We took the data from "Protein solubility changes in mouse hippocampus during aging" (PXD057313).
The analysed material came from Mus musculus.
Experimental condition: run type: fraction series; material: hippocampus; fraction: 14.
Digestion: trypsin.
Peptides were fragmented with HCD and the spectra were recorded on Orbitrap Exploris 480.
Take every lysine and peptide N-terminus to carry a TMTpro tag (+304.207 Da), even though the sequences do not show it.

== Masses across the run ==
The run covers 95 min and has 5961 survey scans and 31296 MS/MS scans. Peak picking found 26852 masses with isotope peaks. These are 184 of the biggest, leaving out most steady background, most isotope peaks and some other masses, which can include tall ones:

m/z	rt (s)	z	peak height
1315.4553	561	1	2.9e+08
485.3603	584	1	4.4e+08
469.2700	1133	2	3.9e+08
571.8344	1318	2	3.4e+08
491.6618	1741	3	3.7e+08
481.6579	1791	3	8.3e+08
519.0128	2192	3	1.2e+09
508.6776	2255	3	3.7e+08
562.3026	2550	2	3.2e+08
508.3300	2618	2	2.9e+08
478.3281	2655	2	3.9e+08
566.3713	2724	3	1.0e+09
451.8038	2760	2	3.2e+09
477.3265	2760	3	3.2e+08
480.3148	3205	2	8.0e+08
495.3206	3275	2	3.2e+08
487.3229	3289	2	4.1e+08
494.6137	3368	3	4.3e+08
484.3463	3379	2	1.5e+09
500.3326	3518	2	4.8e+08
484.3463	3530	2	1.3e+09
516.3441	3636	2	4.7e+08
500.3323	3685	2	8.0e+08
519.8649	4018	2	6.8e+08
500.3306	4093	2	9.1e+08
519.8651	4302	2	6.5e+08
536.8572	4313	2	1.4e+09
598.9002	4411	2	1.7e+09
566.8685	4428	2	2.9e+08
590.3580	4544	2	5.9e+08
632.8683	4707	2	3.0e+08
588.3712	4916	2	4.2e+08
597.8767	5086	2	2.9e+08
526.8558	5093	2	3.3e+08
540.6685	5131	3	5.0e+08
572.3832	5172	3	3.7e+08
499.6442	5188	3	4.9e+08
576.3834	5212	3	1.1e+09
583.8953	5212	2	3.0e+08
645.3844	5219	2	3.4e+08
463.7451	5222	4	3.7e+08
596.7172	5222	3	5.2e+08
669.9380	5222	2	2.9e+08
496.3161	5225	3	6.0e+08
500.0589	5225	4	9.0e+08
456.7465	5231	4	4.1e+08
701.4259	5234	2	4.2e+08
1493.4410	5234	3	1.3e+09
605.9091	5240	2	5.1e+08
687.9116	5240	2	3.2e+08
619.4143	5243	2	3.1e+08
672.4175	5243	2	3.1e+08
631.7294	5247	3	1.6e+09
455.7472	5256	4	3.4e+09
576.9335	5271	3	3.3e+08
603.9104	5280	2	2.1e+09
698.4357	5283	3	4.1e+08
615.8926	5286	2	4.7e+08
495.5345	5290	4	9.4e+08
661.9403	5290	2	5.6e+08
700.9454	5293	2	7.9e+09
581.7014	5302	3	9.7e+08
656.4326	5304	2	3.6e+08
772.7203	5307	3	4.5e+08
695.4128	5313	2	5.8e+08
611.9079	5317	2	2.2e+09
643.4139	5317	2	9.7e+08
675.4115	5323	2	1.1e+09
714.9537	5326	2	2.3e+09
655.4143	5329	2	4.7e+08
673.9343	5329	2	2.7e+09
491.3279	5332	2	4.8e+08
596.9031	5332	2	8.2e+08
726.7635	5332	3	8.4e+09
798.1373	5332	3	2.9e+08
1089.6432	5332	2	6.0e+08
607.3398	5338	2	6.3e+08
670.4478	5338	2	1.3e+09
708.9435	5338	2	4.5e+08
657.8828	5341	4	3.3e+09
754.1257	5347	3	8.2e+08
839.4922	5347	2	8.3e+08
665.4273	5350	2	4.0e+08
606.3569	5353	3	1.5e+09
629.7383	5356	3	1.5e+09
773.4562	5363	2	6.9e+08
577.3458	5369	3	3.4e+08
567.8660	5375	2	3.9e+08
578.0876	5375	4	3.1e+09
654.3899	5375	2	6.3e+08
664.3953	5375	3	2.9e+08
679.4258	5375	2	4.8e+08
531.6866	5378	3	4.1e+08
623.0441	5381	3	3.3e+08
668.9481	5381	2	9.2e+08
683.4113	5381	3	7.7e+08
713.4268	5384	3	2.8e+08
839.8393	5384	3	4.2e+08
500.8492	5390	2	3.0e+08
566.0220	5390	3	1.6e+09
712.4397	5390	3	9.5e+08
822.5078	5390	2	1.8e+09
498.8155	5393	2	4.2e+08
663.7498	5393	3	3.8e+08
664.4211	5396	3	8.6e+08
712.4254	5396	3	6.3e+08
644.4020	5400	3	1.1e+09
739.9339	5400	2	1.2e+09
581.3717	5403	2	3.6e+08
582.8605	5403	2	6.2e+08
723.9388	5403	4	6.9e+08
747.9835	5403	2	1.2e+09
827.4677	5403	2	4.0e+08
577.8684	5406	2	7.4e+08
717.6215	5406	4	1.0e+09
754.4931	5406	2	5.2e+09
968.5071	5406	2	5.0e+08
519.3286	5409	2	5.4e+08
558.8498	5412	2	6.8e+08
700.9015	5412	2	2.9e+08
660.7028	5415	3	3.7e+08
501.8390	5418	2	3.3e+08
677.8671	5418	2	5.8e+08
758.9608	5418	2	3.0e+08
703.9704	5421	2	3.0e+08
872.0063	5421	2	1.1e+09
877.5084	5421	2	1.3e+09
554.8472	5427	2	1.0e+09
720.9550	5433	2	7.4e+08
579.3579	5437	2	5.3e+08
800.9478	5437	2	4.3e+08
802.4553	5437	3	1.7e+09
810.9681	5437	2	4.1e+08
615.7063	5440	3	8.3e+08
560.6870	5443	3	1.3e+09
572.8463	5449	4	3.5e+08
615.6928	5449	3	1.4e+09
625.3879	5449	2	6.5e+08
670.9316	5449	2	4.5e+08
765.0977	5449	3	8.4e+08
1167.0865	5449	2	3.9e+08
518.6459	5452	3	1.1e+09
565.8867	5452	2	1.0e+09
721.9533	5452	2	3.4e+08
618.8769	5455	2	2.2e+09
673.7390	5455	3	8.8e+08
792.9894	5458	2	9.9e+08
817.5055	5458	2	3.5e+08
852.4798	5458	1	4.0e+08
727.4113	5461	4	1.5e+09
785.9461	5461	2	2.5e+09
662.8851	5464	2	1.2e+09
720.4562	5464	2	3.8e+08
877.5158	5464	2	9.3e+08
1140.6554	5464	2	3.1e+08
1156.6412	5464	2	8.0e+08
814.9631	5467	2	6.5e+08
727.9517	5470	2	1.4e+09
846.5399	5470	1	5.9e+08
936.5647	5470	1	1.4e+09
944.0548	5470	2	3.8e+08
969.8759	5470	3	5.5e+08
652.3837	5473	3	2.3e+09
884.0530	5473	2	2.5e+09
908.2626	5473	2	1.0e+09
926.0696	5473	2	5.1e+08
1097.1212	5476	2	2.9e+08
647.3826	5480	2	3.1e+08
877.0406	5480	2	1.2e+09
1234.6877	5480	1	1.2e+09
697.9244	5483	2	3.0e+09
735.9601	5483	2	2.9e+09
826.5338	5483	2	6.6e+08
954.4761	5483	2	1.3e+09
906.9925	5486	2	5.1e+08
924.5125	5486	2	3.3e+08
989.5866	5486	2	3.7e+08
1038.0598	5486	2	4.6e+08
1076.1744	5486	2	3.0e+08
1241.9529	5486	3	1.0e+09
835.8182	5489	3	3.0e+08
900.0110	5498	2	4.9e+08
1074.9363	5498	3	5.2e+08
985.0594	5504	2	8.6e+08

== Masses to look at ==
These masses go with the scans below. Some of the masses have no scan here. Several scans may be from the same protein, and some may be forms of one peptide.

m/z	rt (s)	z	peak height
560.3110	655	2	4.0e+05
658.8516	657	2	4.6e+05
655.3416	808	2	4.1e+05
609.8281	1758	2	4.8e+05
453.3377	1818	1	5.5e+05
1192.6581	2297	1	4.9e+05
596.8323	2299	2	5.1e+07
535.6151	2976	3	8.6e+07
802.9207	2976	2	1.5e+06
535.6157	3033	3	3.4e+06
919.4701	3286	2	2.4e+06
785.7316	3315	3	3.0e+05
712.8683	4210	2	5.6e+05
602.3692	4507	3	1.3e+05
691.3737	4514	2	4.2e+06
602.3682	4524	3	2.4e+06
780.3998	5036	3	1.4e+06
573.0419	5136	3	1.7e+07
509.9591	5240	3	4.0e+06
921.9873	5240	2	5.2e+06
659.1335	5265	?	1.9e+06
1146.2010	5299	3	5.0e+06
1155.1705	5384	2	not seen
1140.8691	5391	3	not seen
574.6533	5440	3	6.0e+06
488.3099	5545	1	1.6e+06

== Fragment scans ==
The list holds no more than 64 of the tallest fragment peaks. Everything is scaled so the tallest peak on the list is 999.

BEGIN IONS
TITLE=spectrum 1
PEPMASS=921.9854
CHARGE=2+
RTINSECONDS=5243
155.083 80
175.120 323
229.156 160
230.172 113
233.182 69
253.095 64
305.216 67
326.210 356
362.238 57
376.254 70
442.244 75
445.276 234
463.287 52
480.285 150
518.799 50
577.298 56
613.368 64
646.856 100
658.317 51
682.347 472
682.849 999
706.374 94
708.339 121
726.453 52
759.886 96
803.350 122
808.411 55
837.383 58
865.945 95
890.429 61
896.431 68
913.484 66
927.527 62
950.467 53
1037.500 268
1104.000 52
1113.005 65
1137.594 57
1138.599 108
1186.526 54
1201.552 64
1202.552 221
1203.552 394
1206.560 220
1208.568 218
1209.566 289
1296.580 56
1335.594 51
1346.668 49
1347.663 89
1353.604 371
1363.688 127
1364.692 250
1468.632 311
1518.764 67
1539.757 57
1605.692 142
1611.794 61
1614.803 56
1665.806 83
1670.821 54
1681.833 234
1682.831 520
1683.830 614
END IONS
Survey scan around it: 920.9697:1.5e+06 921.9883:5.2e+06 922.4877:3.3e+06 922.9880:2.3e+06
Hits:
1. GSQESELRGDPGPPL - high
Source protein: calcium/calmodulin-dependent protein kinase (Camk1d, Q3UH04)
Peak assignments: 229.156 -> y2, 326.210 -> y3, 480.285 -> y5, 1137.594 -> y11, 362.238 -> b1, 706.374 -> b4, 1363.688 -> b10, 682.347 -> b10²⁺, 1614.803 -> b13, 577.298 -> y6-H2O, 1346.668 -> b10-NH3, 305.216 -> tag ion

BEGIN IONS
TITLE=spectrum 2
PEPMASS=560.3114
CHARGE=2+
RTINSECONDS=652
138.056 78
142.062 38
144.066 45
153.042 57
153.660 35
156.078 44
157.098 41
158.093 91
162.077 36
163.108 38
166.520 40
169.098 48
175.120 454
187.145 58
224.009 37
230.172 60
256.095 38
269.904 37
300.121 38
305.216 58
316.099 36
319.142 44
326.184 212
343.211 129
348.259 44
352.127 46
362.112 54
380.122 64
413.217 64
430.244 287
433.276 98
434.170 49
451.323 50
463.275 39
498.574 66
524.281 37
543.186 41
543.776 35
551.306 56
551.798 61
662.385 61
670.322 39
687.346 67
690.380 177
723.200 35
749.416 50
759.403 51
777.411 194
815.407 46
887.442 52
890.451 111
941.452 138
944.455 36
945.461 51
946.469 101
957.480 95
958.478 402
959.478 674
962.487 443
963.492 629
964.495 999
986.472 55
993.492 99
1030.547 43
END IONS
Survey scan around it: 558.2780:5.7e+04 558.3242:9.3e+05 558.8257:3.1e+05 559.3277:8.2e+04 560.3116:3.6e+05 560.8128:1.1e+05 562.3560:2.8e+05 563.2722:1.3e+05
Hits:
1. QQESPAR - moderate
Source protein: a variant or close relative of Cytoplasmic dynein 1 light intermediate chain 2 (Dync1li2, Q6PDL0), if the peptide is right
Peak assignments: 175.120 -> y1, 343.211 -> y3, 430.244 -> y4, 687.346 -> y6, 433.276 -> b1, 690.380 -> b3, 777.411 -> b4, 158.093 -> y1-NH3, 326.184 -> y3-NH3, 413.217 -> y4-NH3, 670.322 -> y6-NH3, 759.403 -> b4-H2O, 662.385 -> a3, 749.416 -> a4, 551.306 -> precursor-H2O²⁺, 551.798 -> precursor-NH3²⁺, 305.216 -> tag ion

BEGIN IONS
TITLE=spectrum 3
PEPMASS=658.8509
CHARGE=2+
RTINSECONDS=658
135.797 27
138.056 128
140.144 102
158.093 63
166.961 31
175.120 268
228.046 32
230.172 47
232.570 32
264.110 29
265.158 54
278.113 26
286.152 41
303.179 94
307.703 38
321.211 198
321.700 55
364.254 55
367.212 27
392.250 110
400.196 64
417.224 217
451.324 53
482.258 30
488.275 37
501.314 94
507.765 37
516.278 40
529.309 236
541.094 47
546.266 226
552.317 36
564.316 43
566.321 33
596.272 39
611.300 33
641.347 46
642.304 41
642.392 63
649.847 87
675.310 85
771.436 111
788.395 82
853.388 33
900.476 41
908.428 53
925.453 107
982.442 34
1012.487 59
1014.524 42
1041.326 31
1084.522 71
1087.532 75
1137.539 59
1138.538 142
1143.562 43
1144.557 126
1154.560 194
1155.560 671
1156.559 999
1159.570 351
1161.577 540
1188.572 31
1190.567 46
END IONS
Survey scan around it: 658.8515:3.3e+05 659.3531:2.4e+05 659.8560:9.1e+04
Hits:
1. SHIEENQR - very high
Source protein: Regulator of microtubule dynamics protein 3 (Rmdn3, Q3UJU9)
Peak assignments: 175.120 -> y1, 303.179 -> y2, 417.224 -> y3, 546.266 -> y4, 675.310 -> y5, 788.395 -> y6, 925.453 -> y7, 392.250 -> b1, 529.309 -> b2, 642.392 -> b3, 771.436 -> b4, 900.476 -> b5, 1014.524 -> b6, 507.765 -> b6²⁺, 158.093 -> y1-NH3, 286.152 -> y2-NH3, 400.196 -> y3-NH3, 908.428 -> y7-NH3, 364.254 -> a1, 501.314 -> a2, 649.847 -> precursor-H2O²⁺

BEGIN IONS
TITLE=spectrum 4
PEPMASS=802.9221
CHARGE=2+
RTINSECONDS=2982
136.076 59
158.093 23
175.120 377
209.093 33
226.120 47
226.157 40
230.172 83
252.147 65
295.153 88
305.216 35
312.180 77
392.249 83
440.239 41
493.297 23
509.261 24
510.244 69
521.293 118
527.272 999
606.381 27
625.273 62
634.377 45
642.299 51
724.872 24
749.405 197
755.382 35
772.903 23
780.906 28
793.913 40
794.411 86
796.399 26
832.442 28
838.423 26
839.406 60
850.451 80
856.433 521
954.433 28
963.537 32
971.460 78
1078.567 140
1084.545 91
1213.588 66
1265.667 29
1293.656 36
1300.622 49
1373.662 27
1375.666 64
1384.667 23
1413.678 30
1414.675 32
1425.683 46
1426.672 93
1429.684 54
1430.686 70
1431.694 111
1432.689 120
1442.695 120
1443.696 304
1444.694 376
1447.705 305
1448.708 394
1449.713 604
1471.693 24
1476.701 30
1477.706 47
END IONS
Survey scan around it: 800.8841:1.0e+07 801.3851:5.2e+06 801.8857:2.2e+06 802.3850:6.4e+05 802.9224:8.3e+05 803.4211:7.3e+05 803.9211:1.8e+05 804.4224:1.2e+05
Hits:
1. SELDTIDSQHR - very high
Source protein: Excitatory amino acid transporter 2 (Slc1a2, P43006)
Peak assignments: 175.120 -> y1, 312.180 -> y2, 440.239 -> y3, 527.272 -> y4, 642.299 -> y5, 755.382 -> y6, 856.433 -> y7, 971.460 -> y8, 1084.545 -> y9, 1213.588 -> y10, 392.249 -> b1, 521.293 -> b2, 634.377 -> b3, 749.405 -> b4, 850.451 -> b5, 963.537 -> b6, 1078.567 -> b7, 1293.656 -> b9, 158.093 -> y1-NH3, 295.153 -> y2-NH3, 509.261 -> y4-H2O, 510.244 -> y4-NH3, 625.273 -> y5-NH3, 838.423 -> y7-H2O, 839.406 -> y7-NH3, 954.433 -> y8-NH3, 832.442 -> b5-H2O, 1413.678 -> b10-NH3, 493.297 -> a2, 606.381 -> a3, 1265.667 -> a9, 793.913 -> precursor-H2O²⁺, 794.411 -> precursor-NH3²⁺, 305.216 -> tag ion, 1414.675 -> b10-NH3 13C

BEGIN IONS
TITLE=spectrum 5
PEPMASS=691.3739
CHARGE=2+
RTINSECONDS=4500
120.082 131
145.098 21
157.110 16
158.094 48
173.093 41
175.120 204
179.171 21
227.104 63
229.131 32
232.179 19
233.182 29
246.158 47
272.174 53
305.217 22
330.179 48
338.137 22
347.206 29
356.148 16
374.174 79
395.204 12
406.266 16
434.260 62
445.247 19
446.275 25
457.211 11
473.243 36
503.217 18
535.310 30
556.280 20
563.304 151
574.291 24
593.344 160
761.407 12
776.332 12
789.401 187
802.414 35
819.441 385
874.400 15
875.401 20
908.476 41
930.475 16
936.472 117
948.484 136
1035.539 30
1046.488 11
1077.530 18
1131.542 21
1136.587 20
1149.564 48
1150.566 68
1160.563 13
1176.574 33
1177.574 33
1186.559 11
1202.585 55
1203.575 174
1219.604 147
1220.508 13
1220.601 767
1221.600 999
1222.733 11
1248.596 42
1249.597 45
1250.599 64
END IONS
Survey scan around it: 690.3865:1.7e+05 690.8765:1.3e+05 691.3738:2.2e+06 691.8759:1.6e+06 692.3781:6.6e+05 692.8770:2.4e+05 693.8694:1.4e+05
Hits:
1. EEPEFVTAR - very high
Source protein: Protein turtle homolog B (Igsf9b, E9PZ19)
Peak assignments: 175.120 -> y1, 246.158 -> y2, 347.206 -> y3, 446.275 -> y4, 593.344 -> y5, 819.441 -> y7, 948.484 -> y8, 434.260 -> b1, 563.304 -> b2, 789.401 -> b4, 936.472 -> b5, 1035.539 -> b6, 1136.587 -> b7, 157.110 -> y1-H2O, 158.094 -> y1-NH3, 229.131 -> y2-NH3, 330.179 -> y3-NH3, 802.414 -> y7-NH3, 930.475 -> y8-H2O, 406.266 -> a1, 535.310 -> a2, 761.407 -> a4, 908.476 -> a5, 338.137 -> int EPE-H2O, 356.148 -> int EPE, 374.174 -> int PEF, 473.243 -> int PEFV, 503.217 -> int EPEF, 574.291 -> int PEFVT, 120.082 -> F immonium, 305.217 -> tag ion

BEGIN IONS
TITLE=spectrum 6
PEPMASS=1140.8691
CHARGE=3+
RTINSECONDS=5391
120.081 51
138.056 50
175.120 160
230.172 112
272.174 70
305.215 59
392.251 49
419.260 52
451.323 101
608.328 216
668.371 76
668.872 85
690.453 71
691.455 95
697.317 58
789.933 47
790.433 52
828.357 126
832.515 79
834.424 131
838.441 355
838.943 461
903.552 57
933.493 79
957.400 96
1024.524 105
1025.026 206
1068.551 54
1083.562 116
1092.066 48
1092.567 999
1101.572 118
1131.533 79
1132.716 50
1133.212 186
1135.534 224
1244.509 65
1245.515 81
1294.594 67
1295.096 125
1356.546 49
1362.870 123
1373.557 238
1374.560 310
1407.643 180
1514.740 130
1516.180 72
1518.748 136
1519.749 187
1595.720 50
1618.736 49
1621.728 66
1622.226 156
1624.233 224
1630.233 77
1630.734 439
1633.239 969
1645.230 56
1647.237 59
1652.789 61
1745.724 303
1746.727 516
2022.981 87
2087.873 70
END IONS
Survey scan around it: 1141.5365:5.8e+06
Hits:
1. SSEPEVFVRPQDSIGDEASEEMSSSSSSR - high
Source protein: Seminal vesicle secretory protein 4 (Svs4, P18419)
Peak assignments: 175.120 -> y1, 697.317 -> y7, 828.357 -> y8, 957.400 -> y9, 1244.509 -> y12, 1373.557 -> y13, 1745.724 -> y17, 392.251 -> b1, 608.328 -> b3, 834.424 -> b5, 933.493 -> b6, 668.371 -> b9²⁺, 838.441 -> b12²⁺, 1024.524 -> b16²⁺, 120.081 -> F immonium, 305.215 -> tag ion, 668.872 -> b9²⁺ 13C, 838.943 -> b12²⁺ 13C, 1025.026 -> b16²⁺ 13C, 1245.515 -> y12 13C, 1374.560 -> y13 13C, 1746.727 -> y17 13C

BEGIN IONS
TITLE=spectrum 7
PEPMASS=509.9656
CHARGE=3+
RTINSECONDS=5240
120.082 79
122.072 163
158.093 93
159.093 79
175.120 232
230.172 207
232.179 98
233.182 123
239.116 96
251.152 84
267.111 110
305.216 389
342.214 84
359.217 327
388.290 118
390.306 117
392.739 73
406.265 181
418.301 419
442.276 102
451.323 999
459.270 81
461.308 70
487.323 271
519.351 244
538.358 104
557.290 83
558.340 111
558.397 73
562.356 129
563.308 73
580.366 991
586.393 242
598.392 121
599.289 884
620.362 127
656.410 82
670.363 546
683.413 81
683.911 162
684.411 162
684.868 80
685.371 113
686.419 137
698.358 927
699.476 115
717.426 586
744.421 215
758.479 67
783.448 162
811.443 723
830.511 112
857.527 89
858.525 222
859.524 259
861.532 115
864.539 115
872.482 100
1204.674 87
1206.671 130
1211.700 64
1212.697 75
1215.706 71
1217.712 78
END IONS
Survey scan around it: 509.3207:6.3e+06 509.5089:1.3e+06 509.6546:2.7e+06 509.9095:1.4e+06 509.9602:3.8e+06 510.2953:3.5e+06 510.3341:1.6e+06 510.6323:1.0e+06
Hits:
1. TLHQWVNGIR - high
Source protein: Ras association (RalGDS/AF-6) and pleckstrin homology domains 1 (Raph1, F2Z3U3)
Peak assignments: 175.120 -> y1, 459.270 -> y4, 558.340 -> y5, 744.421 -> y6, 872.482 -> y7, 406.265 -> b1, 519.351 -> b2, 656.410 -> b3, 392.739 -> b4²⁺, 158.093 -> y1-NH3, 159.093 -> W immonium, 305.216 -> tag ion

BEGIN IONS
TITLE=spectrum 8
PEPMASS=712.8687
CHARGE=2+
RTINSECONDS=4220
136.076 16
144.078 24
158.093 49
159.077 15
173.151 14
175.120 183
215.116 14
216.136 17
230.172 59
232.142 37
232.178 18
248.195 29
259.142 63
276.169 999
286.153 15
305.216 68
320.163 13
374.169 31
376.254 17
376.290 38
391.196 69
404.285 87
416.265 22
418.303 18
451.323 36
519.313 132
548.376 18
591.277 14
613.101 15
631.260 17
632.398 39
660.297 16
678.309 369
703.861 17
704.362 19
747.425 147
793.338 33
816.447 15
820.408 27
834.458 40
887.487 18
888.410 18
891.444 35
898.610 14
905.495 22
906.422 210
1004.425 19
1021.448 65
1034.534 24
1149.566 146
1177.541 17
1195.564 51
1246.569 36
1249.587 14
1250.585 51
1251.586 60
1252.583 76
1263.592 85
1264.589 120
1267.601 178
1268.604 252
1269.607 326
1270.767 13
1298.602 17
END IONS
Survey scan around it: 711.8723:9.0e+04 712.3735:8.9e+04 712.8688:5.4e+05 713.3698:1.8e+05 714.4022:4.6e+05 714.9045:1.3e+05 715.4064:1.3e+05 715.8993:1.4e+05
Hits:
1. VDLDSAEDTR - very high
Source protein: DENN domain-containing protein 4C (Dennd4c, A6H8H2)
Peak assignments: 175.120 -> y1, 276.169 -> y2, 391.196 -> y3, 591.277 -> y5, 678.309 -> y6, 793.338 -> y7, 906.422 -> y8, 1021.448 -> y9, 404.285 -> b1, 519.313 -> b2, 632.398 -> b3, 747.425 -> b4, 834.458 -> b5, 905.495 -> b6, 1034.534 -> b7, 1149.566 -> b8, 158.093 -> y1-NH3, 259.142 -> y2-NH3, 374.169 -> y3-NH3, 660.297 -> y6-H2O, 888.410 -> y8-H2O, 1004.425 -> y9-NH3, 816.447 -> b5-H2O, 887.487 -> b6-H2O, 376.290 -> a1, 703.861 -> precursor-H2O²⁺, 159.077 -> int SA, 305.216 -> tag ion, 704.362 -> precursor-H2O²⁺ 13C

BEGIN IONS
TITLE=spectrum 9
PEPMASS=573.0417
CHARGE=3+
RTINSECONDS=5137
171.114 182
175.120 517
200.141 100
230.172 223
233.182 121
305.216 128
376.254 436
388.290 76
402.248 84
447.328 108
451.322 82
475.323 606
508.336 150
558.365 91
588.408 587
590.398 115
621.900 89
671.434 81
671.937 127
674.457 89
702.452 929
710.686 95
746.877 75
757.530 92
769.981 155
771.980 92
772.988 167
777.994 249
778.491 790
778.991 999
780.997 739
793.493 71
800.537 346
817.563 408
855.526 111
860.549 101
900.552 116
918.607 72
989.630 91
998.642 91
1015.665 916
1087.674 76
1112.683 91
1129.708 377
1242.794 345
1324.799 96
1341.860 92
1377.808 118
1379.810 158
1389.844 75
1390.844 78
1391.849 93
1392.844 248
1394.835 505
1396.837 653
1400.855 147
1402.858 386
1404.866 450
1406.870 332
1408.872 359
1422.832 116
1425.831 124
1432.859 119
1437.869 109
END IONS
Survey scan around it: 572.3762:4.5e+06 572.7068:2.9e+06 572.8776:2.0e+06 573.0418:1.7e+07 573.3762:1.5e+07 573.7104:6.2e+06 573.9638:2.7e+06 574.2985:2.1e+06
Hits:
1. AVLNPTPIKR - very high
Source protein: Rho-related GTP-binding protein RhoG (Rhog, P84096)
Peak assignments: 175.120 -> y1, 817.563 -> y4, 918.607 -> y5, 1015.665 -> y6, 508.336 -> y6²⁺, 1129.708 -> y7, 1242.794 -> y8, 621.900 -> y8²⁺, 1341.860 -> y9, 671.434 -> y9²⁺, 376.254 -> b1, 475.323 -> b2, 588.408 -> b3, 702.452 -> b4, 900.552 -> b6, 590.398 -> y2-NH3, 800.537 -> y4-NH3, 998.642 -> y6-NH3, 1112.683 -> y7-NH3, 447.328 -> a2, 674.457 -> a4, 305.216 -> tag ion, 671.937 -> y9²⁺ 13C

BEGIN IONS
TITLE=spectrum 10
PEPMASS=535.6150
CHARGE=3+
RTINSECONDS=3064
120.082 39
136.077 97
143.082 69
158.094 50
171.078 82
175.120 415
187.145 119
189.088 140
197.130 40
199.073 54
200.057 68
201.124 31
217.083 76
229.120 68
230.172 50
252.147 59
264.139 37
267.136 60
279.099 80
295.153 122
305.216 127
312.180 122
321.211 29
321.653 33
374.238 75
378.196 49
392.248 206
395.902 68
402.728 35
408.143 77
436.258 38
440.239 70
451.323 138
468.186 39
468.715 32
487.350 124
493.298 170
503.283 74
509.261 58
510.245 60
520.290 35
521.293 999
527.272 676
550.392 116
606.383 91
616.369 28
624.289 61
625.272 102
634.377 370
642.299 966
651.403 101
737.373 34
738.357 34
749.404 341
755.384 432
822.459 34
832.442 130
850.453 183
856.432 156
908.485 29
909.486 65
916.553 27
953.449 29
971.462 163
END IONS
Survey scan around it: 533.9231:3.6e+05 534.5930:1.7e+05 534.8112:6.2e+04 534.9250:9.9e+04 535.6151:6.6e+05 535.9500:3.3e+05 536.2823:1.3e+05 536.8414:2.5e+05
Same neutral mass as scan 4, in a different charge state. Recurring here: that scan's y1, y2, y3, y4, y5, y6, y7 and y8.
Hits:
1. SELDTIDSQHR - very high
Source protein: Excitatory amino acid transporter 2 (Slc1a2, P43006)
Peak assignments: 175.120 -> y1, 312.180 -> y2, 440.239 -> y3, 527.272 -> y4, 264.139 -> y4²⁺, 642.299 -> y5, 321.653 -> y5²⁺, 755.384 -> y6, 378.196 -> y6²⁺, 856.432 -> y7, 971.462 -> y8, 392.248 -> b1, 521.293 -> b2, 634.377 -> b3, 749.404 -> b4, 850.453 -> b5, 158.094 -> y1-NH3, 295.153 -> y2-NH3, 509.261 -> y4-H2O, 510.245 -> y4-NH3, 624.289 -> y5-H2O, 625.272 -> y5-NH3, 737.373 -> y6-H2O, 738.357 -> y6-NH3, 953.449 -> y8-H2O, 503.283 -> b2-H2O, 616.369 -> b3-H2O, 832.442 -> b5-H2O, 493.298 -> a2, 606.383 -> a3, 822.459 -> a5, 189.088 -> int DT-CO, 199.073 -> int DT-H2O, 201.124 -> int LD-CO, 217.083 -> int DT, 229.120 -> int LD, 468.186 -> int DSQH, 305.216 -> tag ion

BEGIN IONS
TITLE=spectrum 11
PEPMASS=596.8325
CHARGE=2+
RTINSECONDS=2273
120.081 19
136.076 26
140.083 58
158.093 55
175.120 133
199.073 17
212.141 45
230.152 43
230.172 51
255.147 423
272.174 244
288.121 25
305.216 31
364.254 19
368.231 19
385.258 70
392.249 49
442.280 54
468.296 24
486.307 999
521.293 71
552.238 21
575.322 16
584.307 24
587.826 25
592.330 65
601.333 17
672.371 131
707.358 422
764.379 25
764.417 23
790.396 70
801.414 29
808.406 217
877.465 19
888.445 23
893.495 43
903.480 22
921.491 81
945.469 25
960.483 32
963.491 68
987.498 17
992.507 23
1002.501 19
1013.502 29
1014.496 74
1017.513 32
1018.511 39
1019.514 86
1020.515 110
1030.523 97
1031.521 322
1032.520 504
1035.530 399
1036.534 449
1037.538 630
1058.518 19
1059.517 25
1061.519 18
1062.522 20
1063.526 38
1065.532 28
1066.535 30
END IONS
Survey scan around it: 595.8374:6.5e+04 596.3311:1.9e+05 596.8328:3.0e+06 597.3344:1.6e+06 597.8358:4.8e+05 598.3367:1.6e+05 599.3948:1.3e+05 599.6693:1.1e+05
Hits:
1. SEADTLPR - very high
Source protein: Hepatic and glial cell adhesion molecule (Hepacam, Q640R3)
Peak assignments: 175.120 -> y1, 272.174 -> y2, 385.258 -> y3, 486.307 -> y4, 601.333 -> y5, 672.371 -> y6, 801.414 -> y7, 392.249 -> b1, 521.293 -> b2, 592.330 -> b3, 707.358 -> b4, 808.406 -> b5, 921.491 -> b6, 158.093 -> y1-NH3, 255.147 -> y2-NH3, 368.231 -> y3-NH3, 468.296 -> y4-H2O, 584.307 -> y5-NH3, 790.396 -> b5-H2O, 903.480 -> b6-H2O, 364.254 -> a1, 893.495 -> a6, 587.826 -> precursor-H2O²⁺, 288.121 -> int ADT, 305.216 -> tag ion

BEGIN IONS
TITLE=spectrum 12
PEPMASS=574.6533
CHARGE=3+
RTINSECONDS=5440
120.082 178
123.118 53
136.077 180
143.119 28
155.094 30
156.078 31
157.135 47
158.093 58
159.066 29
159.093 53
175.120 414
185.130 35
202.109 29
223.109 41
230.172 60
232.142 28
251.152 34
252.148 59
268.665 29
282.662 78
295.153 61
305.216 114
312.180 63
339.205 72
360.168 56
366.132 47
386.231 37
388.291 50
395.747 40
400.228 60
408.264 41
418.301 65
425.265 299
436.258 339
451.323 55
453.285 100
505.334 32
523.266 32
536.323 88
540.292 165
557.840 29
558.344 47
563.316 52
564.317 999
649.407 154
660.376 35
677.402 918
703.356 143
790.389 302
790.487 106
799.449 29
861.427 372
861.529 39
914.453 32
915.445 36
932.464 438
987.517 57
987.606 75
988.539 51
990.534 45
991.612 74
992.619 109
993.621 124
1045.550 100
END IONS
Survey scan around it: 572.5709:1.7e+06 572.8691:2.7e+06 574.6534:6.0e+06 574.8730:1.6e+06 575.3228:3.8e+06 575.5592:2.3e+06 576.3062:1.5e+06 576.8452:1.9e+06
Hits:
1. MQLLAASYDLHR - very high
Source protein: Spectrin beta chain, erythrocytic (Sptb, P15508)
Peak assignments: 175.120 -> y1, 312.180 -> y2, 425.265 -> y3, 540.292 -> y4, 703.356 -> y5, 790.389 -> y6, 861.427 -> y7, 932.464 -> y8, 1045.550 -> y9, 436.258 -> b1, 564.317 -> b2, 677.402 -> b3, 790.487 -> b4, 861.529 -> b5, 158.093 -> y1-NH3, 295.153 -> y2-NH3, 523.266 -> y4-NH3, 914.453 -> y8-H2O, 915.445 -> y8-NH3, 660.376 -> b3-NH3, 408.264 -> a1, 536.323 -> a2, 649.407 -> a3, 157.135 -> int LA-CO, 185.130 -> int LA, 251.152 -> int LH, 366.132 -> int SYD, 136.077 -> Y immonium, 305.216 -> tag ion

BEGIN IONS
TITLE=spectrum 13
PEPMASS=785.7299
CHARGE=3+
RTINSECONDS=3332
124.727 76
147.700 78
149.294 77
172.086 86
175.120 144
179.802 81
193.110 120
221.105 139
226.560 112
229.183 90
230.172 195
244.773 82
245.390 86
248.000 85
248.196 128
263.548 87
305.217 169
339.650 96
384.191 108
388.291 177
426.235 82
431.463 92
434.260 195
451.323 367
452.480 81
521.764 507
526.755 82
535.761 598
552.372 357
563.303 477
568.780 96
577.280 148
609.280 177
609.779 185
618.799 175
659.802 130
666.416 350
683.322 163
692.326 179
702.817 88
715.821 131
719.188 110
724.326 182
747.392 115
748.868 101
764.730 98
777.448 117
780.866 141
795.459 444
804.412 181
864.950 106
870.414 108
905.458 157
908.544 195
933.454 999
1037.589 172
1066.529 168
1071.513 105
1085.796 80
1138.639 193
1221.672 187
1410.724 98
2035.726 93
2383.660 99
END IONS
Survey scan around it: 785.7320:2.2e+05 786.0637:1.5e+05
Hits:
1. EEPSGEHM[+15.9949]TELENTK - very high
Source protein: Calcium uniporter regulatory subunit MCUb, mitochondrial (Mcub, Q810S1)
Peak assignments: 451.323 -> y1, 552.372 -> y2, 666.416 -> y3, 795.459 -> y4, 908.544 -> y5, 1037.589 -> y6, 1138.639 -> y7, 434.260 -> b1, 563.303 -> b2, 747.392 -> b4, 804.412 -> b5, 933.454 -> b6, 535.761 -> b7²⁺, 609.280 -> b8²⁺, 659.802 -> b9²⁺, 724.326 -> b10²⁺, 780.866 -> b11²⁺, 777.448 -> y4-H2O, 1221.672 -> y8-CH4SO, 526.755 -> b7-H2O²⁺, 905.458 -> a6, 305.217 -> tag ion, 609.779 -> b8²⁺ 13C

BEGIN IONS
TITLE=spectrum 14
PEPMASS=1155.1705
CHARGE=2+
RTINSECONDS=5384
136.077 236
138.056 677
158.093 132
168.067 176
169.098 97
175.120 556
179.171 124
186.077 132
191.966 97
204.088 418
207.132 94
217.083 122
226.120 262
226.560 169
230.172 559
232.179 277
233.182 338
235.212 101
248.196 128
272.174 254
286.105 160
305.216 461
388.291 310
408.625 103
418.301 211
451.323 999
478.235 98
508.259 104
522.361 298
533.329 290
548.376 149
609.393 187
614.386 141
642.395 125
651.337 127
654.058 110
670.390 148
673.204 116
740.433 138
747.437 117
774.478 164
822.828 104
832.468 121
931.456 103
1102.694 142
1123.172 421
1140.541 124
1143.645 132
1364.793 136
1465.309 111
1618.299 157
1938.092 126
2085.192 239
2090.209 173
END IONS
Hits:
1. LDHKFDLM[+15.9949]YAK - very high
Source protein: Tubulin alpha-4A chain (Tuba4a, P68368) (or a close relative)
Peak assignments: 451.323 -> y1, 522.361 -> y2, 832.468 -> y4, 418.301 -> b1, 533.329 -> b2, 670.390 -> b3, 1102.694 -> b4, 1364.793 -> b6, 1143.645 -> y7-CH4SO, 642.395 -> a3, 1123.172 -> precursor-CH4SO²⁺, 136.077 -> Y immonium, 305.216 -> tag ion

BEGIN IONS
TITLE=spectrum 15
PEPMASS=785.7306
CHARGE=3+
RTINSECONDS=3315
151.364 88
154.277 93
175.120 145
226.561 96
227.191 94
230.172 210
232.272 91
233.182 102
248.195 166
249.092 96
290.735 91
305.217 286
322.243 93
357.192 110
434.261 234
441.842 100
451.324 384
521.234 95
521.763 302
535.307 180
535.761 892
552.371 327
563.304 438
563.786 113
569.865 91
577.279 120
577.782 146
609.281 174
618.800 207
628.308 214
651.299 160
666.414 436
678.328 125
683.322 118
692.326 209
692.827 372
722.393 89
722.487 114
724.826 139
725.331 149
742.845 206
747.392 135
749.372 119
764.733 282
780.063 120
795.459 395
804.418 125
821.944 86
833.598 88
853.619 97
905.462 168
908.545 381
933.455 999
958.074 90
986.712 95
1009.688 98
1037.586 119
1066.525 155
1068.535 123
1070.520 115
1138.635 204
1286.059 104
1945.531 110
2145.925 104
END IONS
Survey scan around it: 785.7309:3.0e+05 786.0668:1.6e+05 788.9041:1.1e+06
The same precursor as scan 13 and at about the same time. The peaks in common include that scan's b8²⁺, y1, y2, y3, y4, y5, y6 and y7.
Hits:
1. EEPSGEHM[+15.9949]TELENTK - very high
Source protein: Calcium uniporter regulatory subunit MCUb, mitochondrial (Mcub, Q810S1)
Peak assignments: 451.324 -> y1, 552.371 -> y2, 666.414 -> y3, 795.459 -> y4, 908.545 -> y5, 1037.586 -> y6, 1138.635 -> y7, 434.261 -> b1, 563.304 -> b2, 747.392 -> b4, 804.418 -> b5, 933.455 -> b6, 1070.520 -> b7, 535.761 -> b7²⁺, 609.281 -> b8²⁺, 535.307 -> a2, 905.462 -> a6, 780.063 -> precursor-NH3³⁺, 249.092 -> int M[+15.9949]T, 305.217 -> tag ion

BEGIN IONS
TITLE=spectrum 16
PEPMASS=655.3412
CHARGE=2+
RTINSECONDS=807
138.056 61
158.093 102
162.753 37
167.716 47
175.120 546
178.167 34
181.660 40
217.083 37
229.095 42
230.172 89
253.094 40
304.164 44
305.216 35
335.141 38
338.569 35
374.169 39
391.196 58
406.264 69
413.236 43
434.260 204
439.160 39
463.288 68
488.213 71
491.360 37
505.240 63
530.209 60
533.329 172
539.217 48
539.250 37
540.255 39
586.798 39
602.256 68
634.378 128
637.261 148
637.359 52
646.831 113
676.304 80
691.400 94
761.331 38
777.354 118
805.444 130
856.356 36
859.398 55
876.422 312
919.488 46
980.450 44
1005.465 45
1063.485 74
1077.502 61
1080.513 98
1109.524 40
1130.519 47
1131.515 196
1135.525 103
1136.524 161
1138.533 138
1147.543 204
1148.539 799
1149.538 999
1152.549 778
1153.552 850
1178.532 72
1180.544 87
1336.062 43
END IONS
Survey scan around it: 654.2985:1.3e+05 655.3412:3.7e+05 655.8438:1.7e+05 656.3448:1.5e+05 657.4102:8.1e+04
Hits:
1. EVTGNNSER - very high
Source protein: FERM domain-containing protein 8 (Frmd8, Q3UFK8)
Peak assignments: 175.120 -> y1, 304.164 -> y2, 391.196 -> y3, 505.240 -> y4, 676.304 -> y6, 777.354 -> y7, 876.422 -> y8, 434.260 -> b1, 533.329 -> b2, 634.378 -> b3, 691.400 -> b4, 805.444 -> b5, 919.488 -> b6, 158.093 -> y1-NH3, 374.169 -> y3-NH3, 488.213 -> y4-NH3, 602.256 -> y5-NH3, 859.398 -> y8-NH3, 406.264 -> a1, 646.831 -> precursor-NH3²⁺, 305.216 -> tag ion

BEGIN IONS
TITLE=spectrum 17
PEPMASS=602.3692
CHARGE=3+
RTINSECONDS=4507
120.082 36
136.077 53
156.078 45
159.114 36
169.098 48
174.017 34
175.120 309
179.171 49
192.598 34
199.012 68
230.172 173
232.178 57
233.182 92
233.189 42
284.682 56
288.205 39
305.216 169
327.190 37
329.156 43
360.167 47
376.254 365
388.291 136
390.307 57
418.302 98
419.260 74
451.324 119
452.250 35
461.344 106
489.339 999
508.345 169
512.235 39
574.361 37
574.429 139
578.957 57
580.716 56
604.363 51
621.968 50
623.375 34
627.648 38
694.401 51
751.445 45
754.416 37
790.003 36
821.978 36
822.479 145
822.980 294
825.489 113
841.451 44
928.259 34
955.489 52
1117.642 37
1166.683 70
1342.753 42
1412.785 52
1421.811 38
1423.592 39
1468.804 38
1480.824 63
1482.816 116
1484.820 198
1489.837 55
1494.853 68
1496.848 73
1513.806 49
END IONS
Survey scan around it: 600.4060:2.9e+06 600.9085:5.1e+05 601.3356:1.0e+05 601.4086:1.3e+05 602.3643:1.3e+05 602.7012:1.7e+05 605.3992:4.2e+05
Hits:
1. IKNSMDGK - high
Source protein: Exocyst complex component 5 (Exoc5, Q3TPX4)
Peak assignments: 451.324 -> y1, 508.345 -> y2, 623.375 -> y3, 754.416 -> y4, 841.451 -> y5, 955.489 -> y6, 694.401 -> y7²⁺, 418.302 -> b1, 390.307 -> a1, 305.216 -> tag ion

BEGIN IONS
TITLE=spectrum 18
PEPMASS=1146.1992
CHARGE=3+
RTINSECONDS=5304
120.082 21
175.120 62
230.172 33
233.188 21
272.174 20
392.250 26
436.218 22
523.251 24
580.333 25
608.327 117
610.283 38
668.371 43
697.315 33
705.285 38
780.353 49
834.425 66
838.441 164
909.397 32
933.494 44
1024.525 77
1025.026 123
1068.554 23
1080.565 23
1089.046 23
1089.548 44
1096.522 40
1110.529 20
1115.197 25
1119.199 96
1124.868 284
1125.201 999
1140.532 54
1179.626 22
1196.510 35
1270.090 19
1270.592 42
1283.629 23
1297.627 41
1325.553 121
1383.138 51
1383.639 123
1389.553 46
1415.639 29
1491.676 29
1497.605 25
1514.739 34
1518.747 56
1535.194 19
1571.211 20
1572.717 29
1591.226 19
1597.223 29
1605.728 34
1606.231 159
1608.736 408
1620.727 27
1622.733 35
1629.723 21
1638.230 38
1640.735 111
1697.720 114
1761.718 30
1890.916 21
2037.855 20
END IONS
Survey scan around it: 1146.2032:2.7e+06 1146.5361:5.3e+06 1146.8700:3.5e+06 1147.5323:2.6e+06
Relative to scan 6, the neutral mass is about 15.99 Da heavier. The peaks in common include that scan's b3, b5, b6, b9²⁺, b12²⁺, b16²⁺, y1 and y7. Shifted by that mass: that scan's y13 to 1389.553, y17 to 1761.718.
Hits:
1. SSEPEVFVRPQDSIGDEASEEM[+15.9949]SSSSSSR - very high
Source protein: Seminal vesicle secretory protein 4 (Svs4, P18419)
Peak assignments: 175.120 -> y1, 436.218 -> y4, 523.251 -> y5, 610.283 -> y6, 697.315 -> y7, 1389.553 -> y13, 1761.718 -> y17, 392.250 -> b1, 608.327 -> b3, 834.425 -> b5, 933.494 -> b6, 1080.565 -> b7, 1179.626 -> b8, 668.371 -> b9²⁺, 838.441 -> b12²⁺, 1024.525 -> b16²⁺, 1089.046 -> b17²⁺, 780.353 -> y8-CH4SO, 909.397 -> y9-CH4SO, 1196.510 -> y12-CH4SO, 1325.553 -> y13-CH4SO, 1497.605 -> y15-CH4SO, 1697.720 -> y17-CH4SO, 2037.855 -> y20-CH4SO, 1622.733 -> b28-H2O²⁺, 580.333 -> a3, 1124.868 -> precursor-CH4SO³⁺, 1140.532 -> precursor-NH3³⁺, 120.082 -> F immonium, 1025.026 -> b16²⁺ 13C, 1089.548 -> b17²⁺ 13C, 1125.201 -> precursor-CH4SO³⁺ 13C

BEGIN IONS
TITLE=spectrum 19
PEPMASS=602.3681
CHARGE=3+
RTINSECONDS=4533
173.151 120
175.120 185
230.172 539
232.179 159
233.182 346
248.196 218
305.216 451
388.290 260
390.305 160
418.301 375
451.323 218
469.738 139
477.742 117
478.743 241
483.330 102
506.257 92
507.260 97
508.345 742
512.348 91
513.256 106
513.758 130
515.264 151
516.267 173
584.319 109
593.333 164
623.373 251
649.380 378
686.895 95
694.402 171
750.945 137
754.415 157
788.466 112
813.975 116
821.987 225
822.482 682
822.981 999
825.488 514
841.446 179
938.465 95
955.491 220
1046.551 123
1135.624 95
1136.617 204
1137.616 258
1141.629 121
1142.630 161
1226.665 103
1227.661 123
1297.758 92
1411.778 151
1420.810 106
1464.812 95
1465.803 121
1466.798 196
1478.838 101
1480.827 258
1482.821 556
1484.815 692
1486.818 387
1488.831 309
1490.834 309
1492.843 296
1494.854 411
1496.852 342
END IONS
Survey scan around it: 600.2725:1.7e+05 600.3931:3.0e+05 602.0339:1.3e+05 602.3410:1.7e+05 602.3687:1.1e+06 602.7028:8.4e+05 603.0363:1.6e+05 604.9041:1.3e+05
Same precursor as scan 17 and at about the same time. The peaks in common include that scan's b1, y1, y2, y3, y4, y5, y6 and y7²⁺.
Hits:
1. IKNSMDGK - very high
Source protein: Exocyst complex component 5 (Exoc5, Q3TPX4)
Peak assignments: 451.323 -> y1, 508.345 -> y2, 623.373 -> y3, 754.415 -> y4, 841.446 -> y5, 955.491 -> y6, 694.402 -> y7²⁺, 418.301 -> b1, 1297.758 -> b6, 649.380 -> b6²⁺, 938.465 -> y6-NH3, 469.738 -> y6-NH3²⁺, 390.305 -> a1, 305.216 -> tag ion

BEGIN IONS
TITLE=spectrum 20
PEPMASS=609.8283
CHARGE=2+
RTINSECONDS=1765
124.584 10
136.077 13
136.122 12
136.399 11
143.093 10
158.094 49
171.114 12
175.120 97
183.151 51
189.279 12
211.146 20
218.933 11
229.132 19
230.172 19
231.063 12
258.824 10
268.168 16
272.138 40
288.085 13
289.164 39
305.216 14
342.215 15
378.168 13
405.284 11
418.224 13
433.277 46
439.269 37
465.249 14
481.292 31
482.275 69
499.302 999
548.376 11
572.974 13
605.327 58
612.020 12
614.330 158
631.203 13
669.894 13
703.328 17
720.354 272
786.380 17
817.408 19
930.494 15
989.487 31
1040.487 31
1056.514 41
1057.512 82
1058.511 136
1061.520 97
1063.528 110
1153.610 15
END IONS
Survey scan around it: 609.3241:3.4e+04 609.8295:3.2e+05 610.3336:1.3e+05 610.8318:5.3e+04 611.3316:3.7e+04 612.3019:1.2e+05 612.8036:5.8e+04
Hits:
1. QGDDPIGGR - very high
Source protein: Tensin-3 (Tns3, Q5SSZ5)
Peak assignments: 175.120 -> y1, 289.164 -> y3, 499.302 -> y5, 614.330 -> y6, 786.380 -> y8, 433.277 -> b1, 605.327 -> b3, 720.354 -> b4, 817.408 -> b5, 930.494 -> b6, 158.094 -> y1-NH3, 272.138 -> y3-NH3, 482.275 -> y5-NH3, 703.328 -> b4-NH3, 405.284 -> a1, 171.114 -> int IG, 183.151 -> int PI-CO, 211.146 -> int PI, 231.063 -> int DD, 268.168 -> int PIG, 288.085 -> int GDD, 305.216 -> tag ion

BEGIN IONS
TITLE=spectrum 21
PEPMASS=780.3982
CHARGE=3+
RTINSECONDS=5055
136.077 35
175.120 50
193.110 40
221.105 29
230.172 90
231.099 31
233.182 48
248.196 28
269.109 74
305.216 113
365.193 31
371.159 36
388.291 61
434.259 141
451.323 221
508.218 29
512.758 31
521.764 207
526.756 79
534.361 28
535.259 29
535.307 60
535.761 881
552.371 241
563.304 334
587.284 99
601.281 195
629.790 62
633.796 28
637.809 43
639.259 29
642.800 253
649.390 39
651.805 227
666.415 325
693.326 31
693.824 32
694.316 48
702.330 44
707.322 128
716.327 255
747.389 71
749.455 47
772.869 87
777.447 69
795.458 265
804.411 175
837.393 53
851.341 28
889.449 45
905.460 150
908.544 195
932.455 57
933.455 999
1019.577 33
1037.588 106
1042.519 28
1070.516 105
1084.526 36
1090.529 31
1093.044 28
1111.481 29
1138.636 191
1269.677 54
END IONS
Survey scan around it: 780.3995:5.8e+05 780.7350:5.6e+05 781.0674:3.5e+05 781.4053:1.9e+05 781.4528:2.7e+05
Relative to scan 13, this peptide measures about 16.00 Da lighter. Recurring here: that scan's b7²⁺, y1, y2, y3, y4, y5, y6 and y7. Shifted by that mass, divided by the ion's charge: that scan's b8²⁺ to 601.281, b9²⁺ to 651.805, b10²⁺ to 716.327, b11²⁺ to 772.869.
Hits:
1. EEPSGEHMTELENTK - very high
Source protein: Calcium uniporter regulatory subunit MCUb, mitochondrial (Mcub, Q810S1)
Peak assignments: 451.323 -> y1, 552.371 -> y2, 666.415 -> y3, 795.458 -> y4, 908.544 -> y5, 1037.588 -> y6, 1138.636 -> y7, 1269.677 -> y8, 434.259 -> b1, 563.304 -> b2, 747.389 -> b4, 804.411 -> b5, 933.455 -> b6, 1070.516 -> b7, 535.761 -> b7²⁺, 601.281 -> b8²⁺, 651.805 -> b9²⁺, 716.327 -> b10²⁺, 772.869 -> b11²⁺, 837.393 -> b12²⁺, 534.361 -> y2-H2O, 649.390 -> y3-NH3, 777.447 -> y4-H2O, 1019.577 -> y6-H2O, 526.756 -> b7-H2O²⁺, 642.800 -> b9-H2O²⁺, 707.322 -> b10-H2O²⁺, 535.307 -> a2, 905.460 -> a6, 1042.519 -> a7, 231.099 -> int TE, 269.109 -> int HM, 371.159 -> int EPSG, 508.218 -> int PSGEH, 639.259 -> int PSGEHM, 305.216 -> tag ion

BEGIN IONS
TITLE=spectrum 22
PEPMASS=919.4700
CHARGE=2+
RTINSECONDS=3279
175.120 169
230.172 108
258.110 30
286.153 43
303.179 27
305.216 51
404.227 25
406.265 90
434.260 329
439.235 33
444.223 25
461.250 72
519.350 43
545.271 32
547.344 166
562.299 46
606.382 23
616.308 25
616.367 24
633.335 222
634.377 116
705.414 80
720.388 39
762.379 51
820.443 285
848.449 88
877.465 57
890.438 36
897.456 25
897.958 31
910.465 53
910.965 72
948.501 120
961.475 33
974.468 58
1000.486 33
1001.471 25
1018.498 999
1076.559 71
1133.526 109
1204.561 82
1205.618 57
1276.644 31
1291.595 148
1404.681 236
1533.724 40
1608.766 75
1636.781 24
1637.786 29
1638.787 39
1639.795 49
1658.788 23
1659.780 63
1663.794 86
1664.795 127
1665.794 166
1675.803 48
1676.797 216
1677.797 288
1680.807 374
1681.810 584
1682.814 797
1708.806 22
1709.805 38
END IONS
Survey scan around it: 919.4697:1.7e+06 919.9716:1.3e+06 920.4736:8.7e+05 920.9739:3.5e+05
Hits:
1. ELSADGAQEATGTQR - very high
Source protein: Ubiquitin carboxyl-terminal hydrolase 8 (Usp8, Q80U87)
Peak assignments: 175.120 -> y1, 303.179 -> y2, 404.227 -> y3, 461.250 -> y4, 562.299 -> y5, 633.335 -> y6, 762.379 -> y7, 890.438 -> y8, 961.475 -> y9, 1018.498 -> y10, 1133.526 -> y11, 1204.561 -> y12, 1291.595 -> y13, 1404.681 -> y14, 434.260 -> b1, 547.344 -> b2, 634.377 -> b3, 705.414 -> b4, 820.443 -> b5, 877.465 -> b6, 948.501 -> b7, 1076.559 -> b8, 1276.644 -> b10, 286.153 -> y2-NH3, 444.223 -> y4-NH3, 545.271 -> y5-NH3, 616.308 -> y6-NH3, 1000.486 -> y10-H2O, 1001.471 -> y10-NH3, 616.367 -> b3-H2O, 406.265 -> a1, 519.350 -> a2, 606.382 -> a3, 910.465 -> precursor-H2O²⁺, 910.965 -> precursor-NH3²⁺, 258.110 -> int QE, 305.216 -> tag ion

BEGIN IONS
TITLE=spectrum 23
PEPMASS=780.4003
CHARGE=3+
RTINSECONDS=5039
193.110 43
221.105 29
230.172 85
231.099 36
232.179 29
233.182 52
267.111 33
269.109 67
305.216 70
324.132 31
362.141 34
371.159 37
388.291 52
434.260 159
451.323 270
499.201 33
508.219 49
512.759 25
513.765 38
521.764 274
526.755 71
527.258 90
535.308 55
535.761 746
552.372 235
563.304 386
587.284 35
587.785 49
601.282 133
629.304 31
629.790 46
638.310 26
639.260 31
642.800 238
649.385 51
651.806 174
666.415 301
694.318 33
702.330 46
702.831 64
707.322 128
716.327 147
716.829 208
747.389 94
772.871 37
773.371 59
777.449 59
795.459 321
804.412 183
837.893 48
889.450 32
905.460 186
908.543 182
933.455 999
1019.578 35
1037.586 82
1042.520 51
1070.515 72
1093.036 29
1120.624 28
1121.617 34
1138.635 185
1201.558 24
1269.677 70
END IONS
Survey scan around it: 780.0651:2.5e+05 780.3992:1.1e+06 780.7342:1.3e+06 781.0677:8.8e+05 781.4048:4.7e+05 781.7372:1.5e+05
The same precursor as scan 21 and at about the same time. The peaks in common include scan 21's y1, y2, y3, y4, y5, y6, y7 and y8.
Hits:
1. EEPSGEHMTELENTK - very high
Source protein: Calcium uniporter regulatory subunit MCUb, mitochondrial (Mcub, Q810S1)
Peak assignments: 451.323 -> y1, 552.372 -> y2, 666.415 -> y3, 795.459 -> y4, 908.543 -> y5, 1037.586 -> y6, 1138.635 -> y7, 1269.677 -> y8, 434.260 -> b1, 563.304 -> b2, 747.389 -> b4, 804.412 -> b5, 933.455 -> b6, 1070.515 -> b7, 535.761 -> b7²⁺, 1201.558 -> b8, 601.282 -> b8²⁺, 651.806 -> b9²⁺, 716.327 -> b10²⁺, 772.871 -> b11²⁺, 649.385 -> y3-NH3, 777.449 -> y4-H2O, 1019.578 -> y6-H2O, 1120.624 -> y7-H2O, 1121.617 -> y7-NH3, 526.755 -> b7-H2O²⁺, 642.800 -> b9-H2O²⁺, 707.322 -> b10-H2O²⁺, 535.308 -> a2, 905.460 -> a6, 1042.520 -> a7, 231.099 -> int TE, 267.111 -> int EH, 269.109 -> int HM, 324.132 -> int GEH, 362.141 -> int MTE, 371.159 -> int EPSG, 499.201 -> int EHMT, 508.219 -> int PSGEH, 639.260 -> int PSGEHM, 305.216 -> tag ion, 527.258 -> b7-H2O²⁺ 13C, 716.829 -> b10²⁺ 13C, 773.371 -> b11²⁺ 13C

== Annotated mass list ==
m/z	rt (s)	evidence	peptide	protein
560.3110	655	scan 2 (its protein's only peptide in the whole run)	QQESPAR (uncertain)	a variant or close relative of Dync1li2, if the peptide is right (rests on one peptide)
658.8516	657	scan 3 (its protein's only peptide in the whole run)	SHIEENQR	Rmdn3 (rests on one peptide)
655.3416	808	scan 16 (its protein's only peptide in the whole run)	EVTGNNSER	Frmd8 (rests on one peptide)
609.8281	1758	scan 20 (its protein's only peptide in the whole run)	QGDDPIGGR	Tns3 (rests on one peptide)
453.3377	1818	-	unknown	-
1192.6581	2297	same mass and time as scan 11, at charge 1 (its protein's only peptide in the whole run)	SEADTLPR	Hepacam (rests on one peptide)
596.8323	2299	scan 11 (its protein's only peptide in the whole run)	SEADTLPR	Hepacam (rests on one peptide)
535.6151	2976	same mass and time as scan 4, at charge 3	SELDTIDSQHR	Slc1a2
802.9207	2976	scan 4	SELDTIDSQHR	Slc1a2
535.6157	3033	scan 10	SELDTIDSQHR	Slc1a2
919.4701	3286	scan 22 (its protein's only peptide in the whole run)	ELSADGAQEATGTQR	Usp8 (rests on one peptide)
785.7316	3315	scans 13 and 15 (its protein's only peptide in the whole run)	EEPSGEHM[+15.9949]TELENTK	Mcub (rests on one peptide)
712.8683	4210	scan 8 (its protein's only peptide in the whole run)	VDLDSAEDTR	Dennd4c (rests on one peptide)
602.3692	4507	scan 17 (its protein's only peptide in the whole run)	IKNSMDGK	Exoc5 (rests on one peptide)
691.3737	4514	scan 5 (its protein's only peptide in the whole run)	EEPEFVTAR	Igsf9b (rests on one peptide)
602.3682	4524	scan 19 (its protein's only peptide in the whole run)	IKNSMDGK	Exoc5 (rests on one peptide)
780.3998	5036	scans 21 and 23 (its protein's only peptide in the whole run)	EEPSGEHMTELENTK	Mcub (rests on one peptide)
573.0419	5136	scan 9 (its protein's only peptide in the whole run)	AVLNPTPIKR	Rhog (rests on one peptide)
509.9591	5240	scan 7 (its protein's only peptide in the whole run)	TLHQWVNGIR	Raph1 (rests on one peptide)
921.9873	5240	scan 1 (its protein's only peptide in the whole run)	GSQESELRGDPGPPL	Camk1d (rests on one peptide)
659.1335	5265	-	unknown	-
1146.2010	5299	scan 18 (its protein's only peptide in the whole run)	SSEPEVFVRPQDSIGDEASEEM[+15.9949]SSSSSSR	Svs4 (rests on one peptide)
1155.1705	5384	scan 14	LDHKFDLM[+15.9949]YAK	Tuba4a (or a close relative)
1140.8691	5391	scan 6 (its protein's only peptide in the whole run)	SSEPEVFVRPQDSIGDEASEEMSSSSSSR	Svs4 (rests on one peptide)
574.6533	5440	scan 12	MQLLAASYDLHR	Sptb
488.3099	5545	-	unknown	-